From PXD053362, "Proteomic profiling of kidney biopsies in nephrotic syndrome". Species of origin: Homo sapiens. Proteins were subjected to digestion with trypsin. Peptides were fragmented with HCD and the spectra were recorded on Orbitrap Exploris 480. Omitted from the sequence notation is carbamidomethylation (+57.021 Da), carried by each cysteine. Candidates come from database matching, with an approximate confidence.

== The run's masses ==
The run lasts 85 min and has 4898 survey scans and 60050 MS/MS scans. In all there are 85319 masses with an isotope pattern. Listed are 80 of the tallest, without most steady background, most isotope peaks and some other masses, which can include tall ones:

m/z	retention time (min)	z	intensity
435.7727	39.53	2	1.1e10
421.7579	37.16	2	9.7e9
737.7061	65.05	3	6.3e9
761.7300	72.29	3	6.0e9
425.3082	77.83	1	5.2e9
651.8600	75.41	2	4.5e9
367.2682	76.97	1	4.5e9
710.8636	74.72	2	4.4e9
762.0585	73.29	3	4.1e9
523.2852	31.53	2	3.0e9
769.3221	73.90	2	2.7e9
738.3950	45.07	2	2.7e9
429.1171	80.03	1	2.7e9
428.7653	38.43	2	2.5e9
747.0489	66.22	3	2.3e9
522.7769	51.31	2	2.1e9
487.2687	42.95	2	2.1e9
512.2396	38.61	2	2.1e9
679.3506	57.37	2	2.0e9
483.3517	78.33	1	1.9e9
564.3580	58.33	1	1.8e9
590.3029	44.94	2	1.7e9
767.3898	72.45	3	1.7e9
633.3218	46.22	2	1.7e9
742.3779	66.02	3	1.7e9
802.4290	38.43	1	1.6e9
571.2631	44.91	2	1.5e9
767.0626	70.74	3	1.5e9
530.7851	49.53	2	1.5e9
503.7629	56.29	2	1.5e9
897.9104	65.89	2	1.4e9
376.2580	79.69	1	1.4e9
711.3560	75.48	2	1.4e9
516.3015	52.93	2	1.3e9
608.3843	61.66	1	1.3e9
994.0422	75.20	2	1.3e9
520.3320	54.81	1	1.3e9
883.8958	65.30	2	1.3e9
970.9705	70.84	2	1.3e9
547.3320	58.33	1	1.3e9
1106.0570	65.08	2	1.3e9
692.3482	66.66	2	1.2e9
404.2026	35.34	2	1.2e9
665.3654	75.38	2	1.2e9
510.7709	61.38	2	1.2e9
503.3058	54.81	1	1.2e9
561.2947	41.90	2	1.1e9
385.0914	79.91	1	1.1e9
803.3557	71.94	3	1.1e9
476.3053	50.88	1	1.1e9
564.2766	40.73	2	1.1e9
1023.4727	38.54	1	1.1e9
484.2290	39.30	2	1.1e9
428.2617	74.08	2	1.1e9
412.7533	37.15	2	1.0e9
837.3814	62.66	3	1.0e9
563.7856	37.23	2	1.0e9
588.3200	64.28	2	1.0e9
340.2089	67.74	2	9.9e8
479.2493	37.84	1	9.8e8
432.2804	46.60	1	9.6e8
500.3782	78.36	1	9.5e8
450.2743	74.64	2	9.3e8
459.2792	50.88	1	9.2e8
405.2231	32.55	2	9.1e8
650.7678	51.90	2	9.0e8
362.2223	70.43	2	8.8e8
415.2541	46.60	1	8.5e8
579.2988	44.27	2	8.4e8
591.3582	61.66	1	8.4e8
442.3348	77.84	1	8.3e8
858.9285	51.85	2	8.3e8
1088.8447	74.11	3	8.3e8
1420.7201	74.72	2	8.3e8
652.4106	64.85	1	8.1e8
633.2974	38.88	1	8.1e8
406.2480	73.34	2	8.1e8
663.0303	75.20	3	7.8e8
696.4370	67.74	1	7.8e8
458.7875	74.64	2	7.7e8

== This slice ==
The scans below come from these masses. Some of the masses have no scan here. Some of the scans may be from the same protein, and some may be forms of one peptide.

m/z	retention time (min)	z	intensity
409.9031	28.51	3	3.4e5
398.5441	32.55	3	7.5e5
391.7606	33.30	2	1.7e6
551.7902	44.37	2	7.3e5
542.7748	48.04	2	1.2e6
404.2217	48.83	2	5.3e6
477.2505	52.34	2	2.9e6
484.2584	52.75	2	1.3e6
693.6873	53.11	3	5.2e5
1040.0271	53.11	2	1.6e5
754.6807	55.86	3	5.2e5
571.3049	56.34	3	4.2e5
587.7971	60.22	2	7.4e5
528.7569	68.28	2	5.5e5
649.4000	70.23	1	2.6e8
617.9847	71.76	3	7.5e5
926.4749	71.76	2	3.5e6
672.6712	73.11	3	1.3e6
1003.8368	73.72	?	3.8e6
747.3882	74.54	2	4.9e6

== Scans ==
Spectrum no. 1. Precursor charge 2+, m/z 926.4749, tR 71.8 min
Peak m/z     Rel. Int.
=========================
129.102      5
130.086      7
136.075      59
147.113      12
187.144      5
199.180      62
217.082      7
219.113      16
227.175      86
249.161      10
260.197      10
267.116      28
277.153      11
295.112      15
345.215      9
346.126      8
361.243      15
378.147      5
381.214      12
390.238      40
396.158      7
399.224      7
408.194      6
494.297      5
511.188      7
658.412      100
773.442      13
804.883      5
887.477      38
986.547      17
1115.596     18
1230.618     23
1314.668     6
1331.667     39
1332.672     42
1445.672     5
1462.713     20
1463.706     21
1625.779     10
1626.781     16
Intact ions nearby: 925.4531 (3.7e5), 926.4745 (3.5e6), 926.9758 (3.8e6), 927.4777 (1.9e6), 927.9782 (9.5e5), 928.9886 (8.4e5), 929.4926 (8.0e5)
Hits:
1) ILYMTDEVNDPSLTIK (very strong)
Interpreted peaks:
* 129.102 = y1-H2O
* 130.086 = y1-NH3
* 136.075 = immonium Y
* 147.113 = y1
* 199.180 = a2
* 217.082 = TD internal
* 227.175 = b2
* 249.161 = LY-CO internal
* 260.197 = y2
* 267.116 = YM-CO internal
* 277.153 = LY internal
* 295.112 = YM internal
* 346.126 = TDE internal
* 361.243 = y3
* 378.147 = YMT-H2O internal
* 390.238 = b3
* 396.158 = YMT internal
* 399.224 = PSLT internal
* 408.194 = LYM internal
* 511.188 = YMTD internal
* 658.412 = y6
* 773.442 = y7
* 804.883 = y14-NH3²⁺
* 887.477 = y8
* 986.547 = y9
* 1115.596 = y10
* 1230.618 = y11
* 1331.667 = y12
* 1332.672 = y12 13C
* 1445.672 = y13-NH3
* 1462.713 = y13
* 1463.706 = y13 13C
* 1625.779 = y14
* 1626.781 = y14 13C

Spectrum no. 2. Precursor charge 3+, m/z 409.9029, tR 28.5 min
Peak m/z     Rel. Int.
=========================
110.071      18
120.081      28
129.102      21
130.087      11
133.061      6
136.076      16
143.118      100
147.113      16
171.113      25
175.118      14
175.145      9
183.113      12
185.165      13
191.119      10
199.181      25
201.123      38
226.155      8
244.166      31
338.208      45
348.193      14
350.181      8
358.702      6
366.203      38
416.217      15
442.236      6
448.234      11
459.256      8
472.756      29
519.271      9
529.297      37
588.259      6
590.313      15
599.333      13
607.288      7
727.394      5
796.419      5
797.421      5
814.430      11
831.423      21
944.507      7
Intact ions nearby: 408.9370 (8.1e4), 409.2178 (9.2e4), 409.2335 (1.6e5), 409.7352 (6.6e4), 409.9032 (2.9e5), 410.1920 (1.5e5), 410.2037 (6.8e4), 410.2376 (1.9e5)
Hits:
1) AVLIDK[Methyl]DQSPK (moderate)
2) AVLIDKD[Methyl]QSPK (very weak)
Localization is not certain.
Interpreted peaks (first sequence):
* 129.102 = y1-H2O
* 130.087 = y1-NH3
* 143.118 = a2
* 147.113 = y1
* 171.113 = b2
* 226.155 = y2-H2O
* 244.166 = y2
* 358.702 = y6²⁺
* 416.217 = y7²⁺
* 459.256 = y4
* 472.756 = y8²⁺
* 529.297 = y9²⁺
* 831.423 = y7
* 944.507 = y8

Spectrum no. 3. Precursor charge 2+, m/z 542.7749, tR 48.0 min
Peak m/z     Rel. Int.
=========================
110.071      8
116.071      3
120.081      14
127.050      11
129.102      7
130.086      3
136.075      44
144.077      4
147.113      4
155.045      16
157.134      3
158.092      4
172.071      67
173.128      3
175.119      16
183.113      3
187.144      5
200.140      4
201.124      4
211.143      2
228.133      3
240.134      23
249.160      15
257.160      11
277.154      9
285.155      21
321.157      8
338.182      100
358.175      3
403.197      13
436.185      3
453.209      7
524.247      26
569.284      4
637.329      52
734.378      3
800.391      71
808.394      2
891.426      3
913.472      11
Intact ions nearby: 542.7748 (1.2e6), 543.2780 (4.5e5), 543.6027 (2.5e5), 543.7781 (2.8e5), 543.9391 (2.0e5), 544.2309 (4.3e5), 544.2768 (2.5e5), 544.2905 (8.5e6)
Hits:
1) GNIYLADYR (very strong)
Interpreted peaks:
* 136.075 = immonium Y
* 144.077 = a2
* 155.045 = b2-NH3
* 158.092 = y1-NH3
* 172.071 = b2
* 175.119 = y1
* 200.140 = NI-CO internal
* 228.133 = NI internal
* 249.160 = IY-CO internal
* 257.160 = a3
* 277.154 = IY internal
* 285.155 = b3
* 321.157 = y2-NH3
* 338.182 = y2
* 436.185 = y3-NH3
* 453.209 = y3
* 524.247 = y4
* 637.329 = y5
* 800.391 = y6
* 913.472 = y7

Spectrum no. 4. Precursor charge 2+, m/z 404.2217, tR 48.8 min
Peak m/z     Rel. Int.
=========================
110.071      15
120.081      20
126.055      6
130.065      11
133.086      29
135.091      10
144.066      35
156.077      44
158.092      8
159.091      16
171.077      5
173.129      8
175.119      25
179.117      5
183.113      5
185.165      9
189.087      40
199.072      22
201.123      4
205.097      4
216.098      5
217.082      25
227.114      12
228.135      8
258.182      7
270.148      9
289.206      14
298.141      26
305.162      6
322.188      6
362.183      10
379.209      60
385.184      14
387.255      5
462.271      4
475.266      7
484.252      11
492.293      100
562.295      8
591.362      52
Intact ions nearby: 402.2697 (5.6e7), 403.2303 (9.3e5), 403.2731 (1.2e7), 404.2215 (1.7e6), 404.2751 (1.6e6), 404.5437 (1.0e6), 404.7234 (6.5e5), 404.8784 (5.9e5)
Hits:
1) DTVLGFR (very strong)
Interpreted peaks:
* 120.081 = immonium F
* 158.092 = y1-NH3
* 173.129 = TV-CO internal
* 175.119 = y1
* 183.113 = TV-H2O internal
* 189.087 = a2
* 199.072 = b2-H2O
* 201.123 = TV internal
* 205.097 = GF internal
* 217.082 = b2
* 298.141 = b3-H2O
* 305.162 = y2-NH3
* 322.188 = y2
* 362.183 = y3-NH3
* 379.209 = y3
* 475.266 = y4-NH3
* 492.293 = y4
* 591.362 = y5

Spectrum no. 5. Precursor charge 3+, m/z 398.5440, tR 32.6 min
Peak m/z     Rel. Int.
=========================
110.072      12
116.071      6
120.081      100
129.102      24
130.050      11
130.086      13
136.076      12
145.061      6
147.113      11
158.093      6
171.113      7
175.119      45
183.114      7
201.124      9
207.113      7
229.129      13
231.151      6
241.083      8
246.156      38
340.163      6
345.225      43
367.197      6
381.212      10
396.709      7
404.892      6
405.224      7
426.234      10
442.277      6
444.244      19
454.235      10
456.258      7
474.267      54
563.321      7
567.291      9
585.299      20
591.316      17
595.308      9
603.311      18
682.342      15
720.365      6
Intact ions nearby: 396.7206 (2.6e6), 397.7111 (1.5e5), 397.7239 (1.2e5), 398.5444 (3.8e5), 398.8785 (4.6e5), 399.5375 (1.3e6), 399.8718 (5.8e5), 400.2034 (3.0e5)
Hits:
1) KVESFEEVAR (very strong)
Interpreted peaks:
* 120.081 = immonium F
* 158.093 = y1-NH3
* 171.113 = VA internal
* 175.119 = y1
* 229.129 = y2-NH3
* 246.156 = y2
* 345.225 = y3
* 426.234 = b4-H2O
* 444.244 = b4
* 456.258 = y4-H2O
* 474.267 = y4
* 563.321 = a5
* 585.299 = y5-H2O
* 591.316 = b5
* 603.311 = y5
* 720.365 = b6

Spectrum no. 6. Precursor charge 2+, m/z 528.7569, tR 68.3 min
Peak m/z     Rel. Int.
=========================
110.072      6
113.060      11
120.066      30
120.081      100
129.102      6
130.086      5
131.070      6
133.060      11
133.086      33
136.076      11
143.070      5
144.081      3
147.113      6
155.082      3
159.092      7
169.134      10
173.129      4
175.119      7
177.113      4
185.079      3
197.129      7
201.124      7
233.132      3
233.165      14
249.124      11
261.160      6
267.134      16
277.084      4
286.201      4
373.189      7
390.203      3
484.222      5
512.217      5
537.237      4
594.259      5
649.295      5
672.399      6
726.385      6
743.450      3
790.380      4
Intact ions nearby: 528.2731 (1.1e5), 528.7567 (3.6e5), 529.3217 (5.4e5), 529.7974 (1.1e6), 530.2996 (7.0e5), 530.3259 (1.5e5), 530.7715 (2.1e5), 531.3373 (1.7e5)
Hits:
1) IFEM[Oxidation]GPVFT (very strong)
Interpreted peaks:
* 120.066 = y1
* 120.081 = immonium F
* 155.082 = GP internal
* 169.134 = PV-CO internal
* 197.129 = PV internal
* 233.165 = a2
* 249.124 = y2-H2O
* 261.160 = b2
* 267.134 = y2
* 277.084 = EM[Oxidation] internal
* 390.203 = b3
* 537.237 = b4
* 594.259 = b5
* 649.295 = y6-H2O
* 726.385 = b7-CH4SO
* 790.380 = b7

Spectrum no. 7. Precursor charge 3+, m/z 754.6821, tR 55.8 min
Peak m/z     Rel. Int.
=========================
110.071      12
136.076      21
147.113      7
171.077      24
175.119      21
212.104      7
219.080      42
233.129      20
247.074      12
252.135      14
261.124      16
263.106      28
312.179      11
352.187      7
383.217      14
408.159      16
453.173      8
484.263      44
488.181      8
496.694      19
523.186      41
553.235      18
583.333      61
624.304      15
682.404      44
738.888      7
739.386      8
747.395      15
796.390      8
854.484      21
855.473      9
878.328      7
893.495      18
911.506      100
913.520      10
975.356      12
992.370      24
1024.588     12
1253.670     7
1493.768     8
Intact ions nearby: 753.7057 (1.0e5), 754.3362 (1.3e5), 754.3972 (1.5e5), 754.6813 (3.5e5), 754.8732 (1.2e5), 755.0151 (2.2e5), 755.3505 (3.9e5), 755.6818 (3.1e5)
Hits:
1) DMPYM[Oxidation]DPSGNNLGTAVVTAHR (strong)
2) DM[Oxidation]PYMDPSGNNLGTAVVTAHR (very weak)
Localization is not certain.
Interpreted peaks (first sequence):
* 110.071 = immonium H
* 136.076 = immonium Y
* 175.119 = y1
* 219.080 = a2
* 233.129 = PY-CO internal
* 247.074 = b2
* 261.124 = PY internal
* 312.179 = y2
* 383.217 = y3
* 408.159 = PYM[Oxidation] internal
* 484.263 = y4
* 523.186 = PYM[Oxidation]D internal
* 583.333 = y5
* 682.404 = y6
* 738.888 = y15-NH3²⁺
* 739.386 = y15-NH3²⁺ 13C
* 747.395 = y15²⁺
* 796.390 = y16-NH3²⁺
* 854.484 = y8
* 893.495 = y9-H2O
* 911.506 = y9
* 1024.588 = y10
* 1493.768 = y15

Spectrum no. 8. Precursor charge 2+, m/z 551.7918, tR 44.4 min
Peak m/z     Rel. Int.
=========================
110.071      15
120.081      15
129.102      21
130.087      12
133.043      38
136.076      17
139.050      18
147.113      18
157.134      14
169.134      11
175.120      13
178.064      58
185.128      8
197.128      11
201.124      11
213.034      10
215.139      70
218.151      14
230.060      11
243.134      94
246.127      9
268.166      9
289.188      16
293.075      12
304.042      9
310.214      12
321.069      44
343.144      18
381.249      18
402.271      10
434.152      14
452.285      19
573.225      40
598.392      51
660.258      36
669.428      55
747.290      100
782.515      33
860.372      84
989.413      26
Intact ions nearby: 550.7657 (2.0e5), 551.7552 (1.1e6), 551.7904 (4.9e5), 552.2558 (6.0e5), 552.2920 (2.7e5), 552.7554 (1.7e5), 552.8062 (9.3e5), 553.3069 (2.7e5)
Hits:
1) CCIAPVLAAK (very strong)
Interpreted peaks:
* 129.102 = y1-H2O
* 130.087 = y1-NH3
* 133.043 = a1
* 147.113 = y1
* 201.124 = y2-NH3
* 218.151 = y2
* 268.166 = APV internal
* 289.188 = y3
* 293.075 = a2
* 310.214 = PVL internal
* 321.069 = b2
* 381.249 = IAPV internal
* 402.271 = y4
* 434.152 = b3
* 452.285 = PVLAA internal
* 598.392 = y6
* 669.428 = y7
* 782.515 = y8

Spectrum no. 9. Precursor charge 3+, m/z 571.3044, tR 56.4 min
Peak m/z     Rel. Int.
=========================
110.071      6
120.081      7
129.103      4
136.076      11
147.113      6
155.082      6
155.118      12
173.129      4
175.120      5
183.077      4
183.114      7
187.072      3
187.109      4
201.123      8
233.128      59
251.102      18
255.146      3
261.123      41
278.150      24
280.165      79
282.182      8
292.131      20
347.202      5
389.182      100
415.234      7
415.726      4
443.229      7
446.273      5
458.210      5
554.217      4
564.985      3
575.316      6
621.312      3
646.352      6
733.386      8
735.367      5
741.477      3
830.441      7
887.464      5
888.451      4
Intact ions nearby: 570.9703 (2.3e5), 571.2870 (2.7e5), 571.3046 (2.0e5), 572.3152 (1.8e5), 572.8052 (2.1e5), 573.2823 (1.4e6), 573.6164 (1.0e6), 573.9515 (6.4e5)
Hits:
1) LSVLGPAGEGPSAEVTAR picked at isotope +1 (very strong)
Interpreted peaks:
* 173.129 = a2
* 175.120 = y1
* 183.114 = b2-H2O
* 201.123 = b2
* 282.182 = b3-H2O
* 347.202 = y3
* 415.726 = y8²⁺
* 446.273 = y4
* 575.316 = y5
* 621.312 = y13²⁺
* 646.352 = y6
* 733.386 = y7
* 830.441 = y8
* 887.464 = y9

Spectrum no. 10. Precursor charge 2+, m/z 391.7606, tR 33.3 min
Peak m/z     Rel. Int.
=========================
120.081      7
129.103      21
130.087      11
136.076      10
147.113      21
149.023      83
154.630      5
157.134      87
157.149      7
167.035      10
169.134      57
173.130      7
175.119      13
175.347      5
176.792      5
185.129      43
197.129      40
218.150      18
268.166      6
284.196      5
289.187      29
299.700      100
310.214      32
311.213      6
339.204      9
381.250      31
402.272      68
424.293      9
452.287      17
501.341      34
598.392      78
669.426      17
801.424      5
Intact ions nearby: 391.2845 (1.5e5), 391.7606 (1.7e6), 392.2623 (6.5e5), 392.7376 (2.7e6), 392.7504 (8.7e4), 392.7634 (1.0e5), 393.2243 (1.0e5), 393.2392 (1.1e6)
Relative to scan 8, the neutral mass is about 320.06 Da lighter. Recurring here: that scan's y1, y2, y3, y4, y6 and y7.
Hits:
1) IAPVLAAK (very strong)
Interpreted peaks:
* 129.103 = y1-H2O
* 130.087 = y1-NH3
* 147.113 = y1
* 157.134 = a2
* 169.134 = PV-CO internal
* 185.129 = b2
* 197.129 = PV internal
* 218.150 = y2
* 268.166 = APV internal
* 284.196 = VLA internal
* 289.187 = y3
* 299.700 = y6²⁺
* 310.214 = PVL internal
* 381.250 = b4
* 402.272 = y4
* 452.287 = PVLAA internal
* 501.341 = y5
* 598.392 = y6
* 669.426 = y7

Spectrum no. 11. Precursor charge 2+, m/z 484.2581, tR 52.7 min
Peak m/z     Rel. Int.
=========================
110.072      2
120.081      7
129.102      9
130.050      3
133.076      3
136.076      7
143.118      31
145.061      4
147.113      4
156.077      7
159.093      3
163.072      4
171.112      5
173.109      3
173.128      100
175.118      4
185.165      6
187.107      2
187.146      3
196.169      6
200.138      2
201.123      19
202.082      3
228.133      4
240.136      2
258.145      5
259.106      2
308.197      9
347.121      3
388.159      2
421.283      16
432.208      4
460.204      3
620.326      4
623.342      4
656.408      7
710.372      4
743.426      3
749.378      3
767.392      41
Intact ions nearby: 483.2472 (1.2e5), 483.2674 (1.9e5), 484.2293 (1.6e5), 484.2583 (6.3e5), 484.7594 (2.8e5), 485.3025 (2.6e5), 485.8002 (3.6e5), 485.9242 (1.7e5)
Hits:
1) SLGSSDLK[Methyl]F (strong)
Interpreted peaks:
* 120.081 = immonium F
* 143.118 = LG-CO internal
* 145.061 = GS internal
* 171.112 = LG internal
* 173.128 = a2
* 201.123 = b2
* 240.136 = b3-H2O
* 258.145 = b3
* 308.197 = y2
* 347.121 = GSSD internal
* 421.283 = y3
* 432.208 = b5
* 623.342 = y5
* 710.372 = y6
* 749.378 = y7-H2O
* 767.392 = y7

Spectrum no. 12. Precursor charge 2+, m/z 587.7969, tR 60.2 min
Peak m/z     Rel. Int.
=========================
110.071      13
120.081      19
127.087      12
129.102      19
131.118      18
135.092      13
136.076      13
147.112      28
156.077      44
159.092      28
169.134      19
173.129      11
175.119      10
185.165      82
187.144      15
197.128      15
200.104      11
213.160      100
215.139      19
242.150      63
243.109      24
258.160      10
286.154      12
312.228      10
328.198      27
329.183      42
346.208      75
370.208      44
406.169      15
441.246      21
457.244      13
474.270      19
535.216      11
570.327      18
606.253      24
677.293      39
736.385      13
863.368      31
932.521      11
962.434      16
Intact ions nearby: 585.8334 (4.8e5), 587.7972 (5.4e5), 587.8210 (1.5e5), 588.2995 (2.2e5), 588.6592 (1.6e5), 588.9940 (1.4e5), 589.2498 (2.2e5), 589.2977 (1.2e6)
Hits:
1) VLVWAAEYSH (very strong)
Interpreted peaks:
* 110.071 = immonium H
* 136.076 = immonium Y
* 156.077 = y1
* 159.092 = immonium W
* 185.165 = a2
* 213.160 = b2
* 243.109 = y2
* 258.160 = VW-CO internal
* 286.154 = VW internal
* 312.228 = b3
* 406.169 = y3
* 535.216 = y4
* 606.253 = y5
* 677.293 = y6
* 863.368 = y7
* 962.434 = y8

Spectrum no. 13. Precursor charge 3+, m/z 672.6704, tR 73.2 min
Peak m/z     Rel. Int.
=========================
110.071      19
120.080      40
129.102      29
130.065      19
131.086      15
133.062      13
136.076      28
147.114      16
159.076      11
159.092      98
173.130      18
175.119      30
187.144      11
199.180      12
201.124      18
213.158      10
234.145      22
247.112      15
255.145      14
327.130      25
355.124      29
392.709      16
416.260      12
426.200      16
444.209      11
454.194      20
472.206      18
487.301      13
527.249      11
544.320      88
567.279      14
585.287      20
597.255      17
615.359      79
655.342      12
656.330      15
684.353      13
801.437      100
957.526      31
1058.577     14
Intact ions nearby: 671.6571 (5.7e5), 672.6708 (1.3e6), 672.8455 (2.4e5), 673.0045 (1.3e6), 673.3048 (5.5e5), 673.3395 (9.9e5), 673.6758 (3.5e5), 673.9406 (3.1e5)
Hits:
1) EGADVIVNCTGVWAGALQR (very strong)
Interpreted peaks:
* 159.076 = a2
* 159.092 = immonium W
* 175.119 = y1
* 213.158 = VI internal
* 355.124 = b4-H2O
* 392.709 = y7-NH3²⁺
* 416.260 = y3
* 444.209 = a5
* 454.194 = b5-H2O
* 472.206 = b5
* 487.301 = y4
* 544.320 = y5
* 567.279 = b6-H2O
* 585.287 = b6
* 615.359 = y6
* 684.353 = b7
* 801.437 = y7
* 957.526 = y9
* 1058.577 = y10

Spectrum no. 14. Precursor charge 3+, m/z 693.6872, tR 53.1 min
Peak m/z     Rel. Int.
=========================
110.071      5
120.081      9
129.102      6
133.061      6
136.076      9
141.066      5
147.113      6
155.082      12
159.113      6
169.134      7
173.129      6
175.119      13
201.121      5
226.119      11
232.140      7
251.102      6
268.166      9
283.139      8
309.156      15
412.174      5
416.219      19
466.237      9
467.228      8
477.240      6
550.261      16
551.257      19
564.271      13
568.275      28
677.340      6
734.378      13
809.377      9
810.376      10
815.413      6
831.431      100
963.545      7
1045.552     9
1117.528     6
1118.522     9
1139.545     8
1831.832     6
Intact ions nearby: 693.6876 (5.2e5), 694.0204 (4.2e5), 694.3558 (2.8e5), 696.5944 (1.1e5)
Hits:
1) GPGQEVPGSPQTLPGISSSQR (strong)
Interpreted peaks:
* 155.082 = b2
* 173.129 = IS-CO internal
* 175.119 = y1
* 201.121 = IS internal
* 226.119 = PQ internal
* 268.166 = LPG internal
* 283.139 = PGQ internal
* 416.219 = y8²⁺
* 477.240 = y4
* 550.261 = b6-H2O
* 564.271 = y5
* 568.275 = b6
* 734.378 = y7
* 809.377 = b9
* 810.376 = b9 13C
* 831.431 = y8
* 1045.552 = y10
* 1117.528 = b12-H2O
* 1118.522 = b12-NH3

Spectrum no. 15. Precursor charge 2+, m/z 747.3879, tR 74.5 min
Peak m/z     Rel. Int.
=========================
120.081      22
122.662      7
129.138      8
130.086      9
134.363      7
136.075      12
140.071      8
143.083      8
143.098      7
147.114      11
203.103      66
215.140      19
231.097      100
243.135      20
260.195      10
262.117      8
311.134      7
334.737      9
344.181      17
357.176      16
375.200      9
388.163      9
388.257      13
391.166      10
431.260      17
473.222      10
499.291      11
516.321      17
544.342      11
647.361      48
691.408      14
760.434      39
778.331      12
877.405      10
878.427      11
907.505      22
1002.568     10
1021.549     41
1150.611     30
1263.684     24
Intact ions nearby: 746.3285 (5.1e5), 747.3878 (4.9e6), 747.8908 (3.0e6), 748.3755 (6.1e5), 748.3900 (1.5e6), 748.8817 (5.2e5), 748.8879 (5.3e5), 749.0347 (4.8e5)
Hits:
1) TELENFIMQQIK (very strong)
Interpreted peaks:
* 120.081 = immonium F
* 130.086 = y1-NH3
* 147.114 = y1
* 203.103 = a2
* 215.140 = EL-CO internal
* 231.097 = b2
* 243.135 = EL internal
* 260.195 = y2
* 262.117 = NF internal
* 344.181 = b3
* 357.176 = LEN internal
* 375.200 = NFI internal
* 388.163 = MQQ internal
* 388.257 = y3
* 473.222 = b4
* 499.291 = y4-NH3
* 516.321 = y4
* 647.361 = y5
* 760.434 = y6
* 907.505 = y7
* 1021.549 = y8
* 1150.611 = y9
* 1263.684 = y10

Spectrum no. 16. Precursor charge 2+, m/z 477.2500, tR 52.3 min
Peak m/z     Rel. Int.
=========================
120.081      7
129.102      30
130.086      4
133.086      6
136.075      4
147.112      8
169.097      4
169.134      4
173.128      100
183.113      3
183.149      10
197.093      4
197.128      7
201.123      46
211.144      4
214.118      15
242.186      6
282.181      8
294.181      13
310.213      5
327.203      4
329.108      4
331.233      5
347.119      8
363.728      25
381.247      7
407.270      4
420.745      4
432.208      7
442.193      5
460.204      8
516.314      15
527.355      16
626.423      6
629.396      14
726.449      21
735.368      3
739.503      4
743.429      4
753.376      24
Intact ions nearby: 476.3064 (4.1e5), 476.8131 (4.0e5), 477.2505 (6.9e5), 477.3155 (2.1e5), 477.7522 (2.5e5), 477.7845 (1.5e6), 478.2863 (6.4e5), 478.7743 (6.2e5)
Relative to scan 11, the neutral mass is about 14.02 Da lighter. Recurring here: that scan's b2 and b5. Shifted by that mass: that scan's y2 to 294.181, y7 to 753.376.
Hits:
1) SLGSSDLKF (very strong)
Interpreted peaks:
* 120.081 = immonium F
* 173.128 = a2
* 183.113 = b2-H2O
* 201.123 = b2
* 242.186 = LK internal
* 294.181 = y2
* 347.119 = GSSD internal
* 432.208 = b5
* 735.368 = y7-H2O
* 753.376 = y7

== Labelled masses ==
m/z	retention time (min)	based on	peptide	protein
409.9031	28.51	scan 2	AVLIDK[Methyl]DQSPK (site uncertain)	HIBCH
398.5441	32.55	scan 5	KVESFEEVAR	DAO
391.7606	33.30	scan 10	IAPVLAAK	GATD3
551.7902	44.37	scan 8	CCIAPVLAAK	GATD3
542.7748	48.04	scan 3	GNIYLADYR	ALOX12B
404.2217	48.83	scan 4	DTVLGFR	DAO
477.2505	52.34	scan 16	SLGSSDLKF	HIBCH
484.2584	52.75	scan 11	SLGSSDLK[Methyl]F	HIBCH
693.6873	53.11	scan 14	GPGQEVPGSPQTLPGISSSQR	COL7A1
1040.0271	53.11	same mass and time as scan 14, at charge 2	GPGQEVPGSPQTLPGISSSQR	COL7A1
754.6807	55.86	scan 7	DMPYM[Oxidation]DPSGNNLGTAVVTAHR (site uncertain)	COL7A1
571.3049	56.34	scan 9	LSVLGPAGEGPSAEVTAR picked at isotope +1	COL7A1
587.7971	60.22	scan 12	VLVWAAEYSH	UGT2B7 (or a close relative)
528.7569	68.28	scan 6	IFEM[Oxidation]GPVFT	MT-CO2
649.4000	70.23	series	likely an ethoxylated polymer, one of a series with steps of C2H4O	-
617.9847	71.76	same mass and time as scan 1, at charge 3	ILYMTDEVNDPSLTIK	MT-CO2
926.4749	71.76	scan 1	ILYMTDEVNDPSLTIK	MT-CO2
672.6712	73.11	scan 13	EGADVIVNCTGVWAGALQR	DAO
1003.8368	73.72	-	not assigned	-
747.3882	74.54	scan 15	TELENFIMQQIK	UGT2B7

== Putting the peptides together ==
- Scans 1 and 6: 2 peptides of Cytochrome c oxidase subunit 2 (MT-CO2, P00403). These scans cover residues 83-98 and 218-226 of its 227 residues.
- Scans 2, 11 and 16: 2 peptides of 3-hydroxyisobutyryl-CoA hydrolase, mitochondrial (HIBCH, Q6NVY1). These scans cover residues 348-358 and 378-386 of its 386 residues.
- Scans 4, 5 and 13: 3 peptides of D-amino-acid oxidase (DAO, P14920). These scans cover residues 109-115 and 163-191 of its 347 residues.
- Scans 7, 9 and 14: 3 peptides of Collagen alpha-1(VII) chain (COL7A1, Q02388). These scans cover residues 934-951, 994-1014 and 1123-1143 of its 2944 residues.
- Scans 8 and 10: 2 peptides of Glutamine amidotransferase-like class 1 domain-containing protein 3, mitochondrial (GATD3, P0DPI2). These scans cover residues 176-185 of its 268 residues.
- Scans 12 and 15: 2 peptides of UDP-glucuronosyltransferase 2B7 (UGT2B7, P16662). These scans cover residues 26-35 and 84-95 of its 529 residues. 1 of the peptides could also come from a close relative.